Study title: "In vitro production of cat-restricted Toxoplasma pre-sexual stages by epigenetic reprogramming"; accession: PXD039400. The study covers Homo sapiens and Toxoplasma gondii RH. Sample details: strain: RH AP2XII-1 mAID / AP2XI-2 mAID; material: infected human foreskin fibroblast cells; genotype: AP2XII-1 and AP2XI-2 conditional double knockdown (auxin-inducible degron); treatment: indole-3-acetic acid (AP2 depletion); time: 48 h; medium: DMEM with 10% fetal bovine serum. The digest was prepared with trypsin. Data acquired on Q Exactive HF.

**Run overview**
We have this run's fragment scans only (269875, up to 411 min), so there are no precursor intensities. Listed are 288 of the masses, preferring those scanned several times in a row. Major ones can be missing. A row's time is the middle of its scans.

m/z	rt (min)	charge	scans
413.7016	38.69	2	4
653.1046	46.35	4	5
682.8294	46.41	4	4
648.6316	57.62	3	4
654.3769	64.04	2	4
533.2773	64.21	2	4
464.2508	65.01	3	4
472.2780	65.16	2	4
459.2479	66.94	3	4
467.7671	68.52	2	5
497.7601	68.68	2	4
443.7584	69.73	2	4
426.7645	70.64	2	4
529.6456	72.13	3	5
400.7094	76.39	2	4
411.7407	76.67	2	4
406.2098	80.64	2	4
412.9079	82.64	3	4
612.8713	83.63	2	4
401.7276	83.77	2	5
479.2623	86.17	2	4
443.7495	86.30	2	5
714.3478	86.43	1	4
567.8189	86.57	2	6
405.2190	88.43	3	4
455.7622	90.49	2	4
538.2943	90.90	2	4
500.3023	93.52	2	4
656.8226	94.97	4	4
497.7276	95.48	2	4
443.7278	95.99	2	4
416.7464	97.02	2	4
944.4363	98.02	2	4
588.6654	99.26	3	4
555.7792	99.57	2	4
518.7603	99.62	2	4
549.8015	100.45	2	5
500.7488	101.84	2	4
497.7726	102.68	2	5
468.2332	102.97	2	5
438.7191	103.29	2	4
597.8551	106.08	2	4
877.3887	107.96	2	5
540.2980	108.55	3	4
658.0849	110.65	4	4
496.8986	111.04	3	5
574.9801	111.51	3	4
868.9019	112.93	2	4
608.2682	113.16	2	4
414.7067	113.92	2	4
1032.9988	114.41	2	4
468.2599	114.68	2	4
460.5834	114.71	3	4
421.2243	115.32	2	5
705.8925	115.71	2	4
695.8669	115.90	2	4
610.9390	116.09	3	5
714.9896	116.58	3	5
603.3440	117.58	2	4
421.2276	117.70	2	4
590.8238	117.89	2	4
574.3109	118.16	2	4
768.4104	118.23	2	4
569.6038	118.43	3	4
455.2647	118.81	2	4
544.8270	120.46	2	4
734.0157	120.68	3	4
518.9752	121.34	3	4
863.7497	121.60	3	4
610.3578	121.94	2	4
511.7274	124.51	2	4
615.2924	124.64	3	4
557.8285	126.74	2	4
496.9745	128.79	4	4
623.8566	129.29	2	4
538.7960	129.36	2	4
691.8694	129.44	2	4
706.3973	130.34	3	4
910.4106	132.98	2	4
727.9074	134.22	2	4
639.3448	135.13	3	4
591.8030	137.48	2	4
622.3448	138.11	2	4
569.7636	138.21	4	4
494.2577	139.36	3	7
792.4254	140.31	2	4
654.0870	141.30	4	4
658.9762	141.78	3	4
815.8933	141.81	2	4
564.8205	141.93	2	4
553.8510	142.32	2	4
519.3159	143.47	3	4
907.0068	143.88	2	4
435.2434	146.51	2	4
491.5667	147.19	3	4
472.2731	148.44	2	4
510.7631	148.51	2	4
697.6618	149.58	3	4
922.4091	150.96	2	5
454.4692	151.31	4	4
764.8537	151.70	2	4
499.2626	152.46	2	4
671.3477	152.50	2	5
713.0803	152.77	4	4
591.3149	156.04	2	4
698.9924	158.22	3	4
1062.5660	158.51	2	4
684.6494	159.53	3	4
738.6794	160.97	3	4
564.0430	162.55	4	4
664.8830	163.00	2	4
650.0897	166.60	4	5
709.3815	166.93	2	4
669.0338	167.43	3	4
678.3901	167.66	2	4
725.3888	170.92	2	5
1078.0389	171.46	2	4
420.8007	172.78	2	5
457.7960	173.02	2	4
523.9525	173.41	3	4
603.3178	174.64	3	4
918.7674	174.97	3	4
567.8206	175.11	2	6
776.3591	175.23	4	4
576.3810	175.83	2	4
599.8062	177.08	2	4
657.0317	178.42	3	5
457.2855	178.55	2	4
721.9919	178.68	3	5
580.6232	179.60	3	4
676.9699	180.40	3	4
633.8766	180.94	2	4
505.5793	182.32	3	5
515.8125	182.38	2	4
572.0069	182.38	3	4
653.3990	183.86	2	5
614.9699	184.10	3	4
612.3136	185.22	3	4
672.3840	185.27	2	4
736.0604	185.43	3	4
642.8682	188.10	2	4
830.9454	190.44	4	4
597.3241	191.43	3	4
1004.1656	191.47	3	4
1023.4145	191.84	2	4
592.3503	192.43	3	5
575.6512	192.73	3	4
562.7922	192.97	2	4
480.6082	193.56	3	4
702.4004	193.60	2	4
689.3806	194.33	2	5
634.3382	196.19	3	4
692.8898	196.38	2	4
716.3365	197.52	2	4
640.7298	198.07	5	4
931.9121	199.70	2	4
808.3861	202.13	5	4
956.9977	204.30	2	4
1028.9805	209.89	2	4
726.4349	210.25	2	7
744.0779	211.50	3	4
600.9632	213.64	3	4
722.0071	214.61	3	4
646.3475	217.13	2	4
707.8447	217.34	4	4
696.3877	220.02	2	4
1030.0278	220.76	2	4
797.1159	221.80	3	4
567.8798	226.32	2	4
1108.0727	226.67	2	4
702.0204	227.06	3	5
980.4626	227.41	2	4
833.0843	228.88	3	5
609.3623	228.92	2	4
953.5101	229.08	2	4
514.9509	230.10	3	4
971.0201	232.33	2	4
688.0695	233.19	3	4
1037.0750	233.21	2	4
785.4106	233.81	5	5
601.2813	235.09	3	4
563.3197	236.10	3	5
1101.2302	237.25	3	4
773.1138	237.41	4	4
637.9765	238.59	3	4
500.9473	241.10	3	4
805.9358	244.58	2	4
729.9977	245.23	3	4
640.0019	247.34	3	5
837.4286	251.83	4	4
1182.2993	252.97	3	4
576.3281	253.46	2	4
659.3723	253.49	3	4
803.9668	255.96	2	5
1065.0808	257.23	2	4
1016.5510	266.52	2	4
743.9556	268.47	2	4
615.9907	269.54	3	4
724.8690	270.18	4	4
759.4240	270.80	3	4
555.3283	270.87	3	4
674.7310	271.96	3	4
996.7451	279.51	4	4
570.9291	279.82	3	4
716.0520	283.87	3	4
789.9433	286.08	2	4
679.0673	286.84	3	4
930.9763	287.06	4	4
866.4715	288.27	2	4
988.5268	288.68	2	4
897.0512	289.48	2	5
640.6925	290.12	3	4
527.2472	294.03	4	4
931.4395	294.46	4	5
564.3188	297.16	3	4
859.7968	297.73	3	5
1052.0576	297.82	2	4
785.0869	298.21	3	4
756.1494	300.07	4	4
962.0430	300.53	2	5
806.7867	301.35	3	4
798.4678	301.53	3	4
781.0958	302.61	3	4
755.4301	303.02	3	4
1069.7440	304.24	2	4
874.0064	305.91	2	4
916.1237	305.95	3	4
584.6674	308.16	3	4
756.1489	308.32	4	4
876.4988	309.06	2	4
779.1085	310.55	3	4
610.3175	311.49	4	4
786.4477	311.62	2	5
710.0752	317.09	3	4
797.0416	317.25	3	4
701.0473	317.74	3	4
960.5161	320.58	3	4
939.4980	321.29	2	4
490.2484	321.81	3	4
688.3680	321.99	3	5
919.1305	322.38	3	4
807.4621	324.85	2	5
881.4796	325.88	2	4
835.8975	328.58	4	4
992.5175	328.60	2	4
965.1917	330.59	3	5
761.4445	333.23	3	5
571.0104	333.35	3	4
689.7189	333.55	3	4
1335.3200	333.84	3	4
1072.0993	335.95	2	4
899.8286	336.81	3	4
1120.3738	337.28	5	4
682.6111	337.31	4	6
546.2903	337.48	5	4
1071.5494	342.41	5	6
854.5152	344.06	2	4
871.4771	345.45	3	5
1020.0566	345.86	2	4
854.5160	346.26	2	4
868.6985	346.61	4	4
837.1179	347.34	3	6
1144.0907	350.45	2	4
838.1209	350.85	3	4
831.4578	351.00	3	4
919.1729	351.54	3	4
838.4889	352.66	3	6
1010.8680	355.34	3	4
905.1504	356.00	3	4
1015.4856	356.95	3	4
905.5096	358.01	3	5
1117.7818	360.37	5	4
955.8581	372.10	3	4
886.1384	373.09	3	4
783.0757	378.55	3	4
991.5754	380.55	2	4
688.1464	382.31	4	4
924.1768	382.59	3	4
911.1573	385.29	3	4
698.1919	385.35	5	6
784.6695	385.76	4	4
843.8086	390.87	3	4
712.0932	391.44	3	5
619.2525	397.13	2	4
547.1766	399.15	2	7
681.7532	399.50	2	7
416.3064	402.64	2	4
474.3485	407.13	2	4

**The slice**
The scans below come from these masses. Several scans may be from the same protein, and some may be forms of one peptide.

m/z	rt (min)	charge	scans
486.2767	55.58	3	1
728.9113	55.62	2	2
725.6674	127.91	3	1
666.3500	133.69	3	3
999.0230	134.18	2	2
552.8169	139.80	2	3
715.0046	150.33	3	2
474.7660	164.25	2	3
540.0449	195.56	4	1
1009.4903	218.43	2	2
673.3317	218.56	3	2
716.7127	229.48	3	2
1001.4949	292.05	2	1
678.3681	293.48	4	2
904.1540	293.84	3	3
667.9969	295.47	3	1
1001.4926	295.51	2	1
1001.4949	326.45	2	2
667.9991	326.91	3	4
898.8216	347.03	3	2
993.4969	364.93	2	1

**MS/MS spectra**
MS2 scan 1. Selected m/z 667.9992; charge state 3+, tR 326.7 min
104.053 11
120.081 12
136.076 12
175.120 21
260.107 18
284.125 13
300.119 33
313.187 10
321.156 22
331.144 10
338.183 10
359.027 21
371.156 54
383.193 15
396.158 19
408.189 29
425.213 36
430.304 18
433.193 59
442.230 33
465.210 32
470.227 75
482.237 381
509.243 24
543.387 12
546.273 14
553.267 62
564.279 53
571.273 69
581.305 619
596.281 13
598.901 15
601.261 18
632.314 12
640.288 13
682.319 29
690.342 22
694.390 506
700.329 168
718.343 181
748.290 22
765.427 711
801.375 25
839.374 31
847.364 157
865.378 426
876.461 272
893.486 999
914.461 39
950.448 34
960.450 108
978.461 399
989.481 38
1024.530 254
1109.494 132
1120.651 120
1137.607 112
Peak assignments:
* 104.053 = Imm-M
* 120.081 = Imm-F
* 136.076 = Imm-Y
* 175.120 = y1+
* 260.107 = int MQ
* 284.125 = int PDA
* 300.119 = b3+
* 313.187 = int QAI
* 321.156 = y2-NH3+
* 331.144 = int MQA
* 338.183 = y2+
* 371.156 = b4+
* 383.193 = int PDAV
* 396.158 = int TFM(+15.99)
* 408.189 = y3-NH3+
* 425.213 = y3+
* 442.230 = a5+
* 465.210 = y4-NH3+
* 470.227 = b5+
* 482.237 = y4+
* 509.243 = int TFM(+15.99)L
* 553.267 = b6-H2O+
* 564.279 = y5-NH3+
* 571.273 = b6+
* 581.305 = y5+
* 694.390 = y6+
* 700.329 = b7-H2O+
* 718.343 = b7+
* 765.427 = y7+
* 801.375 = b8-CH4SO+
* 847.364 = b8-H2O+
* 865.378 = b8+
* 876.461 = y8-NH3+
* 893.486 = y8+
* 914.461 = b9-CH4SO+
* 960.450 = b9-H2O+
* 978.461 = b9+
* 1024.530 = y9+
* 1109.494 = b10+
* 1137.607 = y10+
Putative peptide: SPDAVTFM(+15.99)LMQAIVGSYR (confidence 99%)

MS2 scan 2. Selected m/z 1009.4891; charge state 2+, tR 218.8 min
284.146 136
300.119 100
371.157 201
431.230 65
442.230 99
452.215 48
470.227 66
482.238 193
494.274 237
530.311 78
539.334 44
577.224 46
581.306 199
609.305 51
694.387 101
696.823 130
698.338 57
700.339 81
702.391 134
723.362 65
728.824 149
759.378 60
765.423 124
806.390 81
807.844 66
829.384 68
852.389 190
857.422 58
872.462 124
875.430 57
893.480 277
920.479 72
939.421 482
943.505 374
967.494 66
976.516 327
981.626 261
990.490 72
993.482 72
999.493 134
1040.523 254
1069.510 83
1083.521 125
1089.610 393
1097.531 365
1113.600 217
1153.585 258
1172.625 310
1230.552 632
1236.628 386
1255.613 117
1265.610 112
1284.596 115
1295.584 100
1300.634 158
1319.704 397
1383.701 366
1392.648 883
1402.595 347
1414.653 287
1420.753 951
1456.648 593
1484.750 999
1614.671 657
Against scan 1, the neutral mass is about 15.99 Da heavier. Recurring here: that scan's b3+, b4+, b5+, y4+, y5+, y6+, y7+ and y8+. Shifted by that mass: that scan's y9+ to 1040.523, y10+ to 1153.585.
Peak assignments:
* 300.119 = b3+
* 371.157 = b4+
* 442.230 = a5+
* 452.215 = b5-H2O+
* 470.227 = b5+
* 482.238 = y4+
* 581.306 = y5+
* 694.387 = y6+
* 700.339 = b7-H2O+
* 765.423 = y7+
* 893.480 = y8+
* 976.516 = y9-CH4SO+
* 1040.523 = y9+
* 1089.610 = y10-CH4SO+
* 1153.585 = y10+
* 1300.634 = y11+
* 1383.701 = y12-CH4SO+
* 1484.750 = y13-CH4SO+
Putative peptide: SPDAVTFM(+15.99)LM(+15.99)QAIVGSYR (confidence 90%)

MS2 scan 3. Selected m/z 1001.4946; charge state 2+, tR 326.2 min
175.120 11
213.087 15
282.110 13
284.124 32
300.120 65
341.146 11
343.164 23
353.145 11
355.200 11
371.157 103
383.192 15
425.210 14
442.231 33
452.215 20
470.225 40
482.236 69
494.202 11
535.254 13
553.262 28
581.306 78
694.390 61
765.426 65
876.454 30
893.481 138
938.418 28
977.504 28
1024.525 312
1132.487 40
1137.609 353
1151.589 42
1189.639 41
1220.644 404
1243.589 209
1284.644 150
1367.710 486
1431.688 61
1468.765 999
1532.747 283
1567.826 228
The same neutral mass as scan 1, in a different charge state and at about the same time. The peaks in common include that scan's y3+, y4+, y5+, y6+, y7+, y8+, y9+ and y10+.
Peak assignments:
* 175.120 = y1+
* 213.087 = int PD
* 282.110 = b3-H2O+
* 284.124 = int PDA
* 300.120 = b3+
* 343.164 = a4+
* 353.145 = b4-H2O+
* 371.157 = b4+
* 383.192 = int PDAV
* 425.210 = y3+
* 442.231 = a5+
* 452.215 = b5-H2O+
* 470.225 = b5+
* 482.236 = y4+
* 553.262 = b6-H2O+
* 581.306 = y5+
* 694.390 = y6+
* 765.426 = y7+
* 876.454 = y8-NH3+
* 893.481 = y8+
* 1024.525 = y9+
* 1137.609 = y10+
* 1220.644 = y11-CH4SO+
* 1284.644 = y11+
* 1367.710 = y12-CH4SO+
* 1468.765 = y13-CH4SO+
* 1532.747 = y13+
* 1567.826 = y14-CH4SO+
Putative peptide: SPDAVTFM(+15.99)LMQAIVGSYR (confidence 99%)

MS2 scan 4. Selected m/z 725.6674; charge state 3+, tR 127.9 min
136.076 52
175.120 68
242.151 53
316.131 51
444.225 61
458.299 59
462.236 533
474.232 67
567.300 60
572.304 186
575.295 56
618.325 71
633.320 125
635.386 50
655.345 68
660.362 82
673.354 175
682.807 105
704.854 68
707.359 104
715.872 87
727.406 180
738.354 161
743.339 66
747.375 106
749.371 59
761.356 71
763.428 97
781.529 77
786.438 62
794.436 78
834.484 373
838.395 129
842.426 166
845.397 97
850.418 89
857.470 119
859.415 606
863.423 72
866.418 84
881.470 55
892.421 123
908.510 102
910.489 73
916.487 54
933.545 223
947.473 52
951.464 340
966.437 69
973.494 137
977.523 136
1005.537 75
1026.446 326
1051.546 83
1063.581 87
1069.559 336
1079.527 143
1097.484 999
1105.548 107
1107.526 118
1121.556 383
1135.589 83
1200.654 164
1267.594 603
Peak assignments:
* 444.225 = y3-H2O+
* 462.236 = y3+
* 618.325 = y5+
* 747.375 = y6+
* 842.426 = y16++
* 951.464 = y8+
* 1121.556 = y10+
Putative peptide: NDDM(+15.99)GPTAHVAVGFEGVPW(+31.99)K (confidence 35%)

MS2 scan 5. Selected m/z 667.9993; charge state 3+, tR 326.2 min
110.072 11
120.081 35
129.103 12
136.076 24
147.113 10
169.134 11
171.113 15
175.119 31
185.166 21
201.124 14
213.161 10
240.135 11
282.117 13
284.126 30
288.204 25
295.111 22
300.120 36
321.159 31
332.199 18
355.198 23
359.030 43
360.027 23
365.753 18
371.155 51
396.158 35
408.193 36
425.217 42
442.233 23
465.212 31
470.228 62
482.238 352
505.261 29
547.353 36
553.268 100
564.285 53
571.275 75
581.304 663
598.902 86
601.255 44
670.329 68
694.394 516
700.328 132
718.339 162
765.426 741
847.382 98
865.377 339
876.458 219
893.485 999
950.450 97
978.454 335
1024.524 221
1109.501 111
The same precursor as scan 1. Recurring here: scan 1's y1+, y3+, y4+, y5+, y6+, y7+, y8+ and y9+.
Peak assignments:
* 120.081 = Imm-F
* 136.076 = Imm-Y
* 171.113 = int AV
* 175.119 = y1+
* 185.166 = int IV-CO
* 201.124 = int VT
* 213.161 = int IV
* 284.126 = int PDA
* 295.111 = int FM(+15.99)
* 300.120 = b3+
* 321.159 = y2-NH3+
* 371.155 = b4+
* 396.158 = int TFM(+15.99)
* 408.193 = y3-NH3+
* 425.217 = y3+
* 442.233 = a5+
* 465.212 = y4-NH3+
* 470.228 = b5+
* 482.238 = y4+
* 553.268 = b6-H2O+
* 564.285 = y5-NH3+
* 571.275 = b6+
* 581.304 = y5+
* 694.394 = y6+
* 700.328 = b7-H2O+
* 718.339 = b7+
* 765.426 = y7+
* 865.377 = b8+
* 876.458 = y8-NH3+
* 893.485 = y8+
* 978.454 = b9+
* 1024.524 = y9+
* 1109.501 = b10+
Putative peptide: SPDAVTFM(+15.99)LMQAIVGSYR (confidence 99%)

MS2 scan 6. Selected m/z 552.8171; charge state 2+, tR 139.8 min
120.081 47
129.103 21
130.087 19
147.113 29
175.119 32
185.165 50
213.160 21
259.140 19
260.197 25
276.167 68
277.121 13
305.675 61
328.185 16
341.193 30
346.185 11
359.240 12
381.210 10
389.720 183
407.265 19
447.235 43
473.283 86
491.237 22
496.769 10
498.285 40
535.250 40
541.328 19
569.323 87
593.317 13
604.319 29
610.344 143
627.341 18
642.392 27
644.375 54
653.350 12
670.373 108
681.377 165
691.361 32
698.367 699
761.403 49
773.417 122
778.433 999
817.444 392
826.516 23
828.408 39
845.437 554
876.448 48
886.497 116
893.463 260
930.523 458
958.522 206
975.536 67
Peak assignments:
* 120.081 = Imm-F
* 129.103 = y1-H2O+
* 130.087 = y1-NH3+
* 147.113 = y1+
* 260.197 = y2+
* 407.265 = y3+
* 498.285 = b4+
* 541.328 = a5+
* 569.323 = b5+
* 670.373 = a6+
* 698.367 = b6+
* 817.444 = a7+
* 828.408 = b7-NH3+
* 845.437 = b7+
* 930.523 = a8+
* 958.522 = b8+
Putative peptide: RMPLAEFLK (confidence 99%)

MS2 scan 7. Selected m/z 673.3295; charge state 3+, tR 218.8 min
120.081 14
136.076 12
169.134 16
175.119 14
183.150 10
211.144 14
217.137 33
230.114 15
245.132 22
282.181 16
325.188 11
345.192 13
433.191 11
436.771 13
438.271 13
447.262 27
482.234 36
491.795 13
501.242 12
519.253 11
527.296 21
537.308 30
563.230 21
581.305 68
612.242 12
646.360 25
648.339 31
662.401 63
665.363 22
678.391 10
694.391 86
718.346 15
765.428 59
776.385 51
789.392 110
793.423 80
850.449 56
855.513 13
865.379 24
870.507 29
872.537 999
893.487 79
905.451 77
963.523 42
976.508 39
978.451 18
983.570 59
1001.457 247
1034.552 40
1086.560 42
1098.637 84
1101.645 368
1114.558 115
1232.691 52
The same neutral mass as scan 2, in a different charge state and at about the same time. The peaks in common include scan 2's y4+, y5+, y6+, y7+ and y8+.
Peak assignments:
* 120.081 = Imm-F
* 136.076 = Imm-Y
* 175.119 = y1+
* 482.234 = y4+
* 581.305 = y5+
* 694.391 = y6+
* 718.346 = b7+
* 765.428 = y7+
* 865.379 = b8+
* 893.487 = y8+
Putative peptide: SPDAVTFM(+15.99)LM(+15.99)QAIVGSYR (confidence 90%)
Apparently also in the isolation window: IMTQPINLIFR, charge 2, m/z 673.39; its peaks: b2+ 245.132, y5+ 662.401, y7+ 872.537, y9+ 1101.645, y10+ 1232.691

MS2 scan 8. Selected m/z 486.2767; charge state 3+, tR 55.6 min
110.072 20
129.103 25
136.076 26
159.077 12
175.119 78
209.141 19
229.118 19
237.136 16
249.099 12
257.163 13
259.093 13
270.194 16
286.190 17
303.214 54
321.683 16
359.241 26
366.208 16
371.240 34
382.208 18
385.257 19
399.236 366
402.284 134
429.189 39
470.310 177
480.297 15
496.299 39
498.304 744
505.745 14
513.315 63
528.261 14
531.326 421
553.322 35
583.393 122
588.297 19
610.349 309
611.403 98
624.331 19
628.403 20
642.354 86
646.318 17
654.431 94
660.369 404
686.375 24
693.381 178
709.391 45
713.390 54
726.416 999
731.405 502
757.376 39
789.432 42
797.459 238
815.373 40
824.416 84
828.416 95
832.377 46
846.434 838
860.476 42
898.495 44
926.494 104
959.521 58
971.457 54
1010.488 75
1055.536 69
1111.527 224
Peak assignments:
* 175.119 = y1+
* 229.118 = int EV
* 257.163 = y4-H2O++
* 259.093 = int EE
* 270.194 = b2+
* 286.190 = y2-NH3+
* 303.214 = y2+
* 321.683 = y5-H2O++
* 366.208 = y6++
* 371.240 = a3+
* 382.208 = b3-NH3+
* 385.257 = y3-NH3+
* 399.236 = b3+
* 402.284 = y3+
* 470.310 = a4+
* 480.297 = b4-H2O+
* 498.304 = b4+
* 513.315 = y4-H2O+
* 531.326 = y4+
* 642.354 = y5-H2O+
* 660.369 = y5+
* 709.391 = b6-NH3+
* 713.390 = y6-H2O+
* 726.416 = b6+
* 731.405 = y6+
* 797.459 = b7+
* 828.416 = y7-H2O+
* 846.434 = y7+
* 898.495 = a8+
* 926.494 = b8+
* 959.521 = y8+
* 1055.536 = b9+
Putative peptide: RLEVIDAEEVKR (confidence 99%)
Apparently also in the isolation window: SGVYQHVTGEMM(+15.99)GGHAIR, charge 4, m/z 487.23; its peaks: y3+ 359.241, y4+ 496.299, y5+ 553.322, y7+ 757.376

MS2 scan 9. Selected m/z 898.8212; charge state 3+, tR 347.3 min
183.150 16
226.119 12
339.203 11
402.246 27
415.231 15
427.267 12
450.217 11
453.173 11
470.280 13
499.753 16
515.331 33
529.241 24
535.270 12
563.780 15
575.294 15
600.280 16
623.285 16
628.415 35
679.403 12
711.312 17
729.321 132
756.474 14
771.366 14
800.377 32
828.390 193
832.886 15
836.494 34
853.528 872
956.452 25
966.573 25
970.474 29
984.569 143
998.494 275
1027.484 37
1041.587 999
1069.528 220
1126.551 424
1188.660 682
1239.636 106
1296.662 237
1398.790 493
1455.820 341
Peak assignments:
* 226.119 = int PQ
* 339.203 = int PQL
* 402.246 = y3+
* 427.267 = y7++
* 450.217 = b8++
* 453.173 = int HDAE
* 499.753 = b9++
* 515.331 = y4+
* 529.241 = b4+
* 535.270 = b10++
* 563.780 = b11++
* 600.280 = b5+
* 628.415 = y5+
* 711.312 = b6-H2O+
* 729.321 = b6+
* 756.474 = y6+
* 828.390 = b7+
* 836.494 = y7-NH3+
* 853.528 = y7+
* 984.569 = y8+
* 998.494 = b9+
* 1041.587 = y9+
* 1069.528 = b10+
* 1126.551 = b11+
* 1188.660 = y10+
* 1239.636 = b12+
* 1296.662 = b13+
* 1398.790 = y12+
* 1455.820 = y13+
Putative peptide: YLHDAEVAVAGLGPLFGMPQLINLR (confidence 99%)

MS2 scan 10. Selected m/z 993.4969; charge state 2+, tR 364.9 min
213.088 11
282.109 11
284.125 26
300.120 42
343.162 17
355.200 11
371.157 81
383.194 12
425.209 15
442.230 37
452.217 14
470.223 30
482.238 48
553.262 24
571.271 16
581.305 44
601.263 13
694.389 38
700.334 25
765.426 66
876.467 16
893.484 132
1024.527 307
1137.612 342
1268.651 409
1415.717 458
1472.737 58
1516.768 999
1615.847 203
Relative to scan 3, the neutral mass is about 16.00 Da lighter. The peaks in common include scan 3's b5+, y4+, y5+, y6+, y7+, y8+, y9+ and y10+. Moved by the same mass: that scan's y11+ to 1268.651, y13+ to 1516.768.
Peak assignments:
* 213.088 = int PD
* 282.109 = b3-H2O+
* 284.125 = int PDA
* 300.120 = b3+
* 343.162 = a4+
* 371.157 = b4+
* 383.194 = int PDAV
* 442.230 = a5+
* 452.217 = b5-H2O+
* 470.223 = b5+
* 482.238 = y4+
* 553.262 = b6-H2O+
* 571.271 = b6+
* 581.305 = y5+
* 694.389 = y6+
* 700.334 = b7-H2O+
* 765.426 = y7+
* 876.467 = y8-NH3+
* 893.484 = y8+
* 1024.527 = y9+
* 1137.612 = y10+
* 1268.651 = y11+
* 1415.717 = y12+
* 1516.768 = y13+
* 1615.847 = y14+
Putative peptide: SPDAVTFMLMQAIVGSYR (confidence 99%)

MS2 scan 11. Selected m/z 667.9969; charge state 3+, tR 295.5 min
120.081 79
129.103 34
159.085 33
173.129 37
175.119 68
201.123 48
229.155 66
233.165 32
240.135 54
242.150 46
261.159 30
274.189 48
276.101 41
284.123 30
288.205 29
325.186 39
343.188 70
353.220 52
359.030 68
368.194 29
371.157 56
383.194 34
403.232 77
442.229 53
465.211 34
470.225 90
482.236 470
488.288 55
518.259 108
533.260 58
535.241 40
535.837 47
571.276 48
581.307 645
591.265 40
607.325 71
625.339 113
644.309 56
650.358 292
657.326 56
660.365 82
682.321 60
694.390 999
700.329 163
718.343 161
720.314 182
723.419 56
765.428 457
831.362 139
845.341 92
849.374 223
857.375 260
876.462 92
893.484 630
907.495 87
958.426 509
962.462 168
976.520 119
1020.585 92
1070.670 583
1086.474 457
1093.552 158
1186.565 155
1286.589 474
Same neutral mass as scan 3, in a different charge state, but 31 min earlier. A modification may sit on another residue here, which would move the fragments between the two sites. Shared peaks include that scan's b4+, b5+, y1+, y4+, y5+, y6+, y7+ and y8+.
Peak assignments:
* 120.081 = Imm-F
* 173.129 = int VT-CO
* 175.119 = y1+
* 201.123 = int VT
* 276.101 = int M(+15.99)Q
* 284.123 = int PDA
* 371.157 = b4+
* 383.194 = int PDAV
* 442.229 = a5+
* 465.211 = y4-NH3+
* 470.225 = b5+
* 482.236 = y4+
* 571.276 = b6+
* 581.307 = y5+
* 694.390 = y6+
* 700.329 = b7-H2O+
* 718.343 = b7+
* 765.428 = y7+
* 831.362 = b8-H2O+
* 849.374 = b8+
* 876.462 = y8-NH3+
* 893.484 = y8+
* 962.462 = b9+
* 976.520 = y9-CH4SO+
Putative peptide: SPDAVTFMLM(+15.99)QAIVGSYR (confidence 99%)
Apparently also in the isolation window: EKQPAALVSLVLQTVQTHSDDEVR, charge 4, m/z 666.61; its peaks: y2+ 274.189, y3+ 403.232, y4+ 518.259, y6+ 720.314, y7+ 857.375, y8+ 958.426

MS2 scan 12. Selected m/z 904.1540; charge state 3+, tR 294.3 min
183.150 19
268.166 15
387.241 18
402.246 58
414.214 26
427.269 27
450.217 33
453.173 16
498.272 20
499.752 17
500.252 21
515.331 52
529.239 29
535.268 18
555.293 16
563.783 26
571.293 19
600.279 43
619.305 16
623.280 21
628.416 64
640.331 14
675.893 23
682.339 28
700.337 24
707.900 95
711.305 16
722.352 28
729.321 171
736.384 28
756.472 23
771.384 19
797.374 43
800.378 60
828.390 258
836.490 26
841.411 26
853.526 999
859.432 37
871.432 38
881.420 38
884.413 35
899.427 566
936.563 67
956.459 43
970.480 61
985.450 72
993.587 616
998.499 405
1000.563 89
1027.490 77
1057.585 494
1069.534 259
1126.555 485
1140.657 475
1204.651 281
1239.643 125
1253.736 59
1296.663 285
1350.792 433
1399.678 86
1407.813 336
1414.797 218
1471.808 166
Relative to scan 9, the neutral mass is about 16.00 Da heavier. Recurring here: that scan's b12+, b13+, y3+, y4+, y5+, y6+, y7+ and y7++. Shifted by that mass: that scan's y8+ to 1000.563, y9+ to 1057.585, y10+ to 1204.651, y12+ to 1414.797, y13+ to 1471.808.
Peak assignments:
* 268.166 = int LGP
* 402.246 = y3+
* 414.214 = b3+
* 427.269 = y7++
* 450.217 = b8++
* 453.173 = int HDAE
* 499.752 = b9++
* 500.252 = b9++ 13C
* 515.331 = y4+
* 529.239 = b4+
* 535.268 = b10++
* 563.783 = b11++
* 600.279 = b5+
* 628.416 = y5+
* 707.900 = y12++
* 711.305 = b6-H2O+
* 729.321 = b6+
* 756.472 = y6+
* 828.390 = b7+
* 853.526 = y7+
* 871.432 = a8+
* 881.420 = b8-H2O+
* 899.427 = b8+
* 936.563 = y8-CH4SO+
* 993.587 = y9-CH4SO+
* 998.499 = b9+
* 1000.563 = y8+
* 1057.585 = y9+
* 1069.534 = b10+
* 1126.555 = b11+
* 1140.657 = y10-CH4SO+
* 1204.651 = y10+
* 1239.643 = b12+
* 1253.736 = y11-CH4SO+
* 1296.663 = b13+
* 1350.792 = y12-CH4SO+
* 1407.813 = y13-CH4SO+
* 1414.797 = y12+
* 1471.808 = y13+
Putative peptide: YLHDAEVAVAGLGPLFGM(+15.99)PQLINLR (confidence 99%)

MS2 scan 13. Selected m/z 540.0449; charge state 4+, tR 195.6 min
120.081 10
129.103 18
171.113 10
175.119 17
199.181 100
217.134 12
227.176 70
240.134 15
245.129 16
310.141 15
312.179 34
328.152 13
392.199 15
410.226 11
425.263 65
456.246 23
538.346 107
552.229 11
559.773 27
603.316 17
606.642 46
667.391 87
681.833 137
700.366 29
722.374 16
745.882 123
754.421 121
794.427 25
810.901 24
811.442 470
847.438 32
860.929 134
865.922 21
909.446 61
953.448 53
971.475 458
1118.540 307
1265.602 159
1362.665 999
Peak assignments:
* 120.081 = Imm-F
* 175.119 = y1+
* 199.181 = a2+
* 217.134 = int PF-CO
* 227.176 = b2+
* 245.129 = int PF
* 310.141 = int PTE-H2O
* 312.179 = y2+
* 328.152 = int PTE
* 392.199 = int PFF
* 425.263 = y3+
* 456.246 = int PTEK
* 538.346 = y4+
* 552.229 = int PFFC(+57.02)
* 559.773 = y9++
* 606.642 = y15+++
* 681.833 = y11++
* 700.366 = int PTEKPF
* 745.882 = b13++
* 754.421 = y6+
* 811.442 = y7+
* 860.929 = y14++
* 909.446 = y15++
* 971.475 = y8+
* 1118.540 = y9+
* 1265.602 = y10+
* 1362.665 = y11+
Putative peptide: IILPTEKPFFC(+57.02)GSELLHR (confidence 99%)

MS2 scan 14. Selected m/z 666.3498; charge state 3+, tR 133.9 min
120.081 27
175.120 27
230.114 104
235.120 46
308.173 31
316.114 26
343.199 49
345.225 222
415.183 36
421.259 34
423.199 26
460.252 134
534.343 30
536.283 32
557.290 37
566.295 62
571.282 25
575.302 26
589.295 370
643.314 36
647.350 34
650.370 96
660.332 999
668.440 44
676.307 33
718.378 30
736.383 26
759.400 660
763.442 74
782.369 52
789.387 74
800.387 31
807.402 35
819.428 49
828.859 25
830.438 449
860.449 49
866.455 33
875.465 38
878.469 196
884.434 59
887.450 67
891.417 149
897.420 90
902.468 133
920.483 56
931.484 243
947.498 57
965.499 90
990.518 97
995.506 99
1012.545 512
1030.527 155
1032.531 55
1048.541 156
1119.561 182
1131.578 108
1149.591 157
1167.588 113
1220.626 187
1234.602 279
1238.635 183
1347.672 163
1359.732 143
Peak assignments:
* 175.120 = y1+
* 230.114 = b2+
* 308.173 = int LGH
* 316.114 = int AED
* 343.199 = b3+
* 345.225 = y3+
* 415.183 = int VAED
* 421.259 = int LLGH
* 423.199 = int GHLD
* 460.252 = y4+
* 571.282 = y5-H2O+
* 575.302 = b11-H2O++
* 589.295 = y5+
* 643.314 = y6-NH3+
* 650.370 = b6+
* 660.332 = y6+
* 759.400 = y7+
* 763.442 = b7+
* 830.438 = y8+
* 860.449 = b8-H2O+
* 875.465 = y17-H2O++
* 878.469 = b8+
* 931.484 = y9+
* 947.498 = b9-H2O+
* 965.499 = b9+
* 1032.531 = y10+
* 1048.541 = b10-H2O+
* 1119.561 = y11+
* 1149.591 = b11-H2O+
* 1167.588 = b11+
* 1220.626 = b12-H2O+
* 1234.602 = y12+
* 1238.635 = b12+
* 1347.672 = y13+
Putative peptide: TQLLGHLDSTTAVAEDIGR (confidence 99%)

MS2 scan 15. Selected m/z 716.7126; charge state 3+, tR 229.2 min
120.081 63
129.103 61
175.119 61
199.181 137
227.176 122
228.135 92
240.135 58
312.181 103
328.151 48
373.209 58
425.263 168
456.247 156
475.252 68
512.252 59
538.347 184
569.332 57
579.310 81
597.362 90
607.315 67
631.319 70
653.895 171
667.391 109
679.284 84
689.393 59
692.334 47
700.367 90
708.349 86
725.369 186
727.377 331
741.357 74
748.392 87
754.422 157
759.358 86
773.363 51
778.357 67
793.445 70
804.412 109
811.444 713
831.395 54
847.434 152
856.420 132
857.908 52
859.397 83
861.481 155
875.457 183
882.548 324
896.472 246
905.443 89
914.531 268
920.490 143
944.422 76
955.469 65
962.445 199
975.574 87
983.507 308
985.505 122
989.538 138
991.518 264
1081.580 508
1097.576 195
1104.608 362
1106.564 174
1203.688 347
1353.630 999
Compared with scan 13, this peptide measures about 9.03 Da lighter. Recurring here: scan 13's b2+, y1+, y2+, y3+, y4+, y6+ and y7+. Moved by the same mass: that scan's y8+ to 962.445, y11+ to 1353.630.
Peak assignments:
* 120.081 = Imm-F
* 175.119 = y1+
* 199.181 = a2+
* 227.176 = b2+
* 312.181 = y2+
* 328.151 = int PTE
* 425.263 = y3+
* 456.247 = int PTEK
* 538.347 = y4+
* 700.367 = int PTEKPF
* 754.422 = y6+
* 811.444 = y7+
* 944.422 = y8-H2O+
* 962.445 = y8+
* 1353.630 = y11+
Putative peptide: IILPTEKPFFC(+47.98)GSELLHR (confidence 90%)

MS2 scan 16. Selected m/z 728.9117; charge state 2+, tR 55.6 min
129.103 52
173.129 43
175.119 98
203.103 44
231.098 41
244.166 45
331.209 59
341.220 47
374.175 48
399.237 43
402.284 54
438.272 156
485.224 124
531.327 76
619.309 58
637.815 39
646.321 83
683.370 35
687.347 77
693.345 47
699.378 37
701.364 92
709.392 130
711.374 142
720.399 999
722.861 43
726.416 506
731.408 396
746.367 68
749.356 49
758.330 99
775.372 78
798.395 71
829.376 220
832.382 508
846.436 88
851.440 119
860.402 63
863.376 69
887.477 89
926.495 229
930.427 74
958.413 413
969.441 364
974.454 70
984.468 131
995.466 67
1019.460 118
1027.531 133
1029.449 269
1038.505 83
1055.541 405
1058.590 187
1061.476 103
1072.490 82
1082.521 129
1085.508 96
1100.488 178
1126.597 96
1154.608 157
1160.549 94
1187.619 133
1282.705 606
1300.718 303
The same neutral mass as scan 8, in a different charge state and at about the same time. The peaks in common include that scan's b6+, b8+, b9+, y1+, y3+, y4+, y6+ and y7+.
Peak assignments:
* 175.119 = y1+
* 399.237 = b3+
* 402.284 = y3+
* 531.327 = y4+
* 709.392 = b6-NH3+
* 720.399 = precursor-NH3++
* 726.416 = b6+
* 731.408 = y6+
* 846.436 = y7+
* 926.495 = b8+
* 1038.505 = b9-NH3+
* 1055.541 = b9+
* 1058.590 = y9+
* 1154.608 = b10+
* 1282.705 = b11+
* 1300.718 = y11+
Putative peptide: RLEVIDAEEVKR (confidence 99%)

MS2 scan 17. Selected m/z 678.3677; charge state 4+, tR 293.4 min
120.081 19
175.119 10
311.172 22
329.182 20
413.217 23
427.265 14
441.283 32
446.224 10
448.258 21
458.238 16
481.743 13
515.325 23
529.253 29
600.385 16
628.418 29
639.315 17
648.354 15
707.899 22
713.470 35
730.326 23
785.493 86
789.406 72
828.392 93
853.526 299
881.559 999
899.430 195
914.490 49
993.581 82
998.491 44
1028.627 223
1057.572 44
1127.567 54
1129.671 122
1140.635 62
The same neutral mass as scan 12, in a different charge state. Shared peaks include that scan's b8+, b9+, y4+, y5+, y7+, y7++, y9+ and y12++.
Peak assignments:
* 120.081 = Imm-F
* 175.119 = y1+
* 427.265 = y7++
* 515.325 = y4+
* 628.418 = y5+
* 707.899 = y12++
* 828.392 = b7+
* 853.526 = y7+
* 899.430 = b8+
* 993.581 = y9-CH4SO+
* 998.491 = b9+
* 1057.572 = y9+
Putative peptide: YLHDAEVAVAGLGPLFGM(+15.99)PQLINLR (confidence 90%)
Apparently also in the isolation window: AGVTFPALAQLLR, charge 2, m/z 678.91; its peaks: b4+ 329.182, y5+ 600.385, y6+ 713.470, y8+ 881.559, y9+ 1028.627, y10+ 1129.671

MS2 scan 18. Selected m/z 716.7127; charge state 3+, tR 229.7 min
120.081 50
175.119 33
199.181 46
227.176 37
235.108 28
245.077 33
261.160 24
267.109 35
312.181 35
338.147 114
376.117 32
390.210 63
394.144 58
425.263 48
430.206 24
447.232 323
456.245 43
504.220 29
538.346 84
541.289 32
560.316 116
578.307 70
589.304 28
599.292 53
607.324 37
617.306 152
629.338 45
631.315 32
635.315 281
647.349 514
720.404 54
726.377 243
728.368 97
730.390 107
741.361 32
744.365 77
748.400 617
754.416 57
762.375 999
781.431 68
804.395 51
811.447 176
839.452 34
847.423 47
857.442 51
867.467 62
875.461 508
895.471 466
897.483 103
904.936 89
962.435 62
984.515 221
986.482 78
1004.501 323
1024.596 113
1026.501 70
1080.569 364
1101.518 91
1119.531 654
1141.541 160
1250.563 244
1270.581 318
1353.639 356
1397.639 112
Peak assignments:
* 120.081 = Imm-F
* 175.119 = y1+
* 199.181 = a2+
* 227.176 = b2+
* 261.160 = y4-NH3++
* 312.181 = y2+
* 425.263 = y3+
* 538.346 = y4+
* 741.361 = b13++
* 754.416 = y6+
* 811.447 = y7+
* 904.936 = y15++
* 962.435 = y8+
* 1353.639 = y11+
Putative peptide: IILPTEKPFFC(+47.98)GSELLHR (confidence 40%)

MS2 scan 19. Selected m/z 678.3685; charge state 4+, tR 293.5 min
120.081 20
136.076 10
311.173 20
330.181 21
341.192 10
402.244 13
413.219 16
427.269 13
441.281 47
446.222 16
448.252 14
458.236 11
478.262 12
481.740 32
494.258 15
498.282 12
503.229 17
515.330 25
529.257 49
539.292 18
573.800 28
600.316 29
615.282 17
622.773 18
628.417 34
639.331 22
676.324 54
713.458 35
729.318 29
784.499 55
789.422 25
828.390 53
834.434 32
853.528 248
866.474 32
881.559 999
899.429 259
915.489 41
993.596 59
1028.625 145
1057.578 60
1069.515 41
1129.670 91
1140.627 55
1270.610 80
The same precursor as scan 17 and at about the same time. The peaks in common include scan 17's b7+, b8+, y4+, y5+, y7+, y7++ and y9+.
Peak assignments:
* 120.081 = Imm-F
* 136.076 = Imm-Y
* 402.244 = y3+
* 427.269 = y7++
* 515.330 = y4+
* 628.417 = y5+
* 729.318 = b6+
* 828.390 = b7+
* 853.528 = y7+
* 899.429 = b8+
* 1057.578 = y9+
* 1069.515 = b10+
* 1140.627 = y22-NH3++
Putative peptide: YLHDAEVAVAGLGPLFGM(+15.99)PQLINLR (confidence 90%)

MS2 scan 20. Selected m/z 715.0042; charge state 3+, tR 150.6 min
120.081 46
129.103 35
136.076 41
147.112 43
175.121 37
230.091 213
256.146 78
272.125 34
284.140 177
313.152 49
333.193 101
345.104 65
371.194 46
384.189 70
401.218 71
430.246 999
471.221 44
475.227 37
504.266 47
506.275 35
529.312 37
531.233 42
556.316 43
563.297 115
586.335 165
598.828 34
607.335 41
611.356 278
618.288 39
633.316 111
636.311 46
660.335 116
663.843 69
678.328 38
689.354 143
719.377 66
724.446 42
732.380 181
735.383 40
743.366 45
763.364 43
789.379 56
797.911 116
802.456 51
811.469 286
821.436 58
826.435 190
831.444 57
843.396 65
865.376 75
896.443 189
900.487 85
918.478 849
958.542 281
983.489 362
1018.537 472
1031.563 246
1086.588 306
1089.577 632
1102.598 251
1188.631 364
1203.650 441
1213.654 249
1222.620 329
Peak assignments:
* 120.081 = Imm-F
* 129.103 = y1-H2O+
* 147.112 = y1+
* 333.193 = y2+
* 345.104 = b3+
* 430.246 = y3+
* 506.275 = int PTAHV
* 529.312 = y4+
* 586.335 = y5+
* 797.911 = y15++
* 826.435 = y16++
* 1018.537 = y9+
* 1089.577 = y10+
* 1188.631 = y11+
Putative peptide: NDDM(+15.99)GPTAHVAVGFEGVPWK (confidence 99%)

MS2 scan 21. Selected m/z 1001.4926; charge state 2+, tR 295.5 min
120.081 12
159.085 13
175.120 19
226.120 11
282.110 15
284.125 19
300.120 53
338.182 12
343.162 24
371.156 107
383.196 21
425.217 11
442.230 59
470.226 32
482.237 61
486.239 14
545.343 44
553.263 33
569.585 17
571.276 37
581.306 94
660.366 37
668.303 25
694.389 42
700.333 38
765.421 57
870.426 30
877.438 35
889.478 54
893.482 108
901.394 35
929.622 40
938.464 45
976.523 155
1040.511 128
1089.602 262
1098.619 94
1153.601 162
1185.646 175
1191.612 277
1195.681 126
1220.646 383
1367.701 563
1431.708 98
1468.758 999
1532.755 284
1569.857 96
The same neutral mass as scan 11, at another charge and at about the same time. Recurring here: scan 11's b5+, b6+, y1+, y4+, y5+, y6+, y7+ and y8+.
Peak assignments:
* 120.081 = Imm-F
* 175.120 = y1+
* 282.110 = b3-H2O+
* 284.125 = int PDA
* 300.120 = b3+
* 338.182 = y2+
* 343.162 = a4+
* 371.156 = b4+
* 383.196 = int PDAV
* 425.217 = y3+
* 442.230 = a5+
* 470.226 = b5+
* 482.237 = y4+
* 553.263 = b6-H2O+
* 571.276 = b6+
* 581.306 = y5+
* 694.389 = y6+
* 700.333 = b7-H2O+
* 765.421 = y7+
* 893.482 = y8+
* 976.523 = y9-CH4SO+
* 1040.511 = y9+
* 1089.602 = y10-CH4SO+
* 1153.601 = y10+
* 1220.646 = y11-CH4SO+
* 1431.708 = y12+
* 1468.758 = y13-CH4SO+
* 1532.755 = y13+
Putative peptide: SPDAVTFMLM(+15.99)QAIVGSYR (confidence 99%)

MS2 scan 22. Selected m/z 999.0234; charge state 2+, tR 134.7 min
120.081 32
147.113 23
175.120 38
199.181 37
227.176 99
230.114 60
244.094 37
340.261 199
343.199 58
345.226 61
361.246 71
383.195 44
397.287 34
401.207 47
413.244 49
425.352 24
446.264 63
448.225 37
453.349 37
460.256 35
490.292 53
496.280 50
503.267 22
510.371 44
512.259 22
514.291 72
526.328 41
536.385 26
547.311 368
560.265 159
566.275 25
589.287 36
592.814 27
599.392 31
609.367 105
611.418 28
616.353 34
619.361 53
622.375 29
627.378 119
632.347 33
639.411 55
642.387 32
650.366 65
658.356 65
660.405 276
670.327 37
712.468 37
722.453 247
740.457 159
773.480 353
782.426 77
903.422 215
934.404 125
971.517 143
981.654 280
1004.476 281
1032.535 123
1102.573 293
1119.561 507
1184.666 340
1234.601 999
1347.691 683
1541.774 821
Same neutral mass as scan 14, at another charge. Shared peaks include scan 14's y1+, y3+, y4+, y5+, y10+, y11+, y12+ and y13+.
Peak assignments:
* 175.120 = y1+
* 199.181 = int LL-CO
* 227.176 = int LL
* 230.114 = b2+
* 343.199 = b3+
* 345.226 = y3+
* 460.256 = y4+
* 496.280 = b5-NH3+
* 589.287 = y5+
* 632.347 = b6-H2O+
* 650.366 = b6+
* 1032.535 = y10+
* 1119.561 = y11+
* 1234.601 = y12+
* 1347.691 = y13+
* 1541.774 = y15+
Putative peptide: TQLLGHLDSTTAVAEDIGR (confidence 99%)

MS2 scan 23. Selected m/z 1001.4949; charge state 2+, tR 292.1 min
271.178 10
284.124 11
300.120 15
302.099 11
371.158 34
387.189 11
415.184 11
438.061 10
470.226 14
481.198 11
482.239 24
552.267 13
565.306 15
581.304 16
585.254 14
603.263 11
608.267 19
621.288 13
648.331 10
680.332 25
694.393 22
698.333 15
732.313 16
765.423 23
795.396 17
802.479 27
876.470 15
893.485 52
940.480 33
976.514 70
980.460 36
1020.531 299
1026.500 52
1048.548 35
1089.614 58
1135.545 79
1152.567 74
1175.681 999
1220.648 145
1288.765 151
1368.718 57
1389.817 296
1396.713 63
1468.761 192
The same neutral mass as scan 1, at another charge, but 35 min earlier. Shared peaks include scan 1's b3+, b4+, b5+, y4+, y5+, y6+, y7+ and y8+.
Peak assignments:
* 300.120 = b3+
* 371.158 = b4+
* 470.226 = b5+
* 482.239 = y4+
* 581.304 = y5+
* 694.393 = y6+
* 765.423 = y7+
* 876.470 = y8-NH3+
* 893.485 = y8+
* 1220.648 = y11-CH4SO+
* 1468.761 = y13-CH4SO+
Putative peptide: SPDAVTFM(+15.99)LMQAIVGSYR (confidence 70%); SPDAVTFMLM(+15.99)QAIVGSYR (confidence 20%)
Positional isomers that this scan does not fully resolve.

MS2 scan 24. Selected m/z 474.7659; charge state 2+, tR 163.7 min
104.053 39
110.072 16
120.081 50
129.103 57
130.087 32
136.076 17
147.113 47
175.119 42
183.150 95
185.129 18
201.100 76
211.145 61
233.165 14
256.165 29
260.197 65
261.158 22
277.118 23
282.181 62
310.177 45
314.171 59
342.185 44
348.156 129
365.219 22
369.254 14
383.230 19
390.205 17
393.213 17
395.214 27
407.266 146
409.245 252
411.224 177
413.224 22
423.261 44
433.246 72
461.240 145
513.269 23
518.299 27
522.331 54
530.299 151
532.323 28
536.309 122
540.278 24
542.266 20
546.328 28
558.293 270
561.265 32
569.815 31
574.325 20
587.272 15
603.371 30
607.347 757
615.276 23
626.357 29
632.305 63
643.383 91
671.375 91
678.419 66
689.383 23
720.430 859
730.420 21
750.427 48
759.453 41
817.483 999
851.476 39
Against scan 6, the neutral mass is about 156.10 Da lighter. Recurring here: that scan's y1+, y2+ and y3+. Shifted by that mass: scan 6's b4+ to 342.185 (b3+ here), b5+ to 413.224 (b4+ here), b6+ to 542.266 (b5+ here).
Peak assignments:
* 104.053 = Imm-M
* 120.081 = Imm-F
* 129.103 = y1-H2O+
* 130.087 = y1-NH3+
* 147.113 = y1+
* 183.150 = int PL-CO
* 185.129 = int LA
* 211.145 = int PL
* 233.165 = int FL-CO
* 260.197 = y2+
* 261.158 = int FL
* 277.118 = int EF
* 282.181 = int PLA
* 314.171 = int LAE
* 342.185 = b3+
* 348.156 = int AEF
* 390.205 = int EFL
* 395.214 = b4-H2O+
* 407.266 = y3+
* 409.245 = y7++
* 411.224 = int PLAE
* 413.224 = b4+
* 461.240 = int LAEF
* 518.299 = y4-H2O+
* 536.309 = y4+
* 542.266 = b5+
* 558.293 = int PLAEF
* 607.347 = y5+
* 671.375 = int PLAEFL
* 720.430 = y6+
* 817.483 = y7+
Putative peptide: MPLAEFLK (confidence 99%)

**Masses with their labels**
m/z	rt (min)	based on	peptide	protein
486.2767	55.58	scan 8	RLEVIDAEEVKR	Mitochondrial processing peptidase (A0A0F7V839)
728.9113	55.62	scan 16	RLEVIDAEEVKR	Mitochondrial processing peptidase (A0A0F7V839)
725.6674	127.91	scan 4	NDDM(+15.99)GPTAHVAVGFEGVPW(+31.99)K (only a guess)	Mitochondrial processing peptidase (A0A0F7V839), if the peptide is right
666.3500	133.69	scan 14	TQLLGHLDSTTAVAEDIGR	Mitochondrial processing peptidase (A0A0F7V839)
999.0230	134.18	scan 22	TQLLGHLDSTTAVAEDIGR	Mitochondrial processing peptidase (A0A0F7V839)
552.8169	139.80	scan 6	RMPLAEFLK	Mitochondrial processing peptidase (A0A0F7V839)
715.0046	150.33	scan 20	NDDM(+15.99)GPTAHVAVGFEGVPWK	Mitochondrial processing peptidase (A0A0F7V839)
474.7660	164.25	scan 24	MPLAEFLK	Mitochondrial processing peptidase (A0A0F7V839)
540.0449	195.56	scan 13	IILPTEKPFFC(+57.02)GSELLHR	Mitochondrial processing peptidase (A0A0F7V839)
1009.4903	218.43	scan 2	SPDAVTFM(+15.99)LM(+15.99)QAIVGSYR	Mitochondrial processing peptidase (A0A0F7V839)
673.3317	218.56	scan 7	SPDAVTFM(+15.99)LM(+15.99)QAIVGSYR	Mitochondrial processing peptidase (A0A0F7V839)
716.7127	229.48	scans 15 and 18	IILPTEKPFFC(+47.98)GSELLHR	Mitochondrial processing peptidase (A0A0F7V839)
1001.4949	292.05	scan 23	SPDAVTFM(+15.99)LMQAIVGSYR (site uncertain)	Mitochondrial processing peptidase (A0A0F7V839)
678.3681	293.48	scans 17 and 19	YLHDAEVAVAGLGPLFGM(+15.99)PQLINLR	Mitochondrial processing peptidase (A0A0F7V839)
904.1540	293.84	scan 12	YLHDAEVAVAGLGPLFGM(+15.99)PQLINLR	Mitochondrial processing peptidase (A0A0F7V839)
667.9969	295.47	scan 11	SPDAVTFMLM(+15.99)QAIVGSYR	Mitochondrial processing peptidase (A0A0F7V839)
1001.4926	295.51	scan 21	SPDAVTFMLM(+15.99)QAIVGSYR	Mitochondrial processing peptidase (A0A0F7V839)
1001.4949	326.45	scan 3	SPDAVTFM(+15.99)LMQAIVGSYR	Mitochondrial processing peptidase (A0A0F7V839)
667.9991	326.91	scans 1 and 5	SPDAVTFM(+15.99)LMQAIVGSYR	Mitochondrial processing peptidase (A0A0F7V839)
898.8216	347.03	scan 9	YLHDAEVAVAGLGPLFGMPQLINLR	Mitochondrial processing peptidase (A0A0F7V839)
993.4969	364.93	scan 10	SPDAVTFMLMQAIVGSYR	Mitochondrial processing peptidase (A0A0F7V839)

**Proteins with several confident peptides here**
- Scans 1, 2, 3, 5, 6, 7, 8, 9, 10, 11, 12, 13, 14, 15, 16, 17, 19, 20, 21, 22, 23 and 24: 8 peptides of Mitochondrial processing peptidase (BN1205_061100, A0A0F7V839, Toxoplasma gondii). These scans cover residues 283-338, 426-444, 452-472 and 477-501 of its 509 residues. Scans 4 and 18 may belong here too.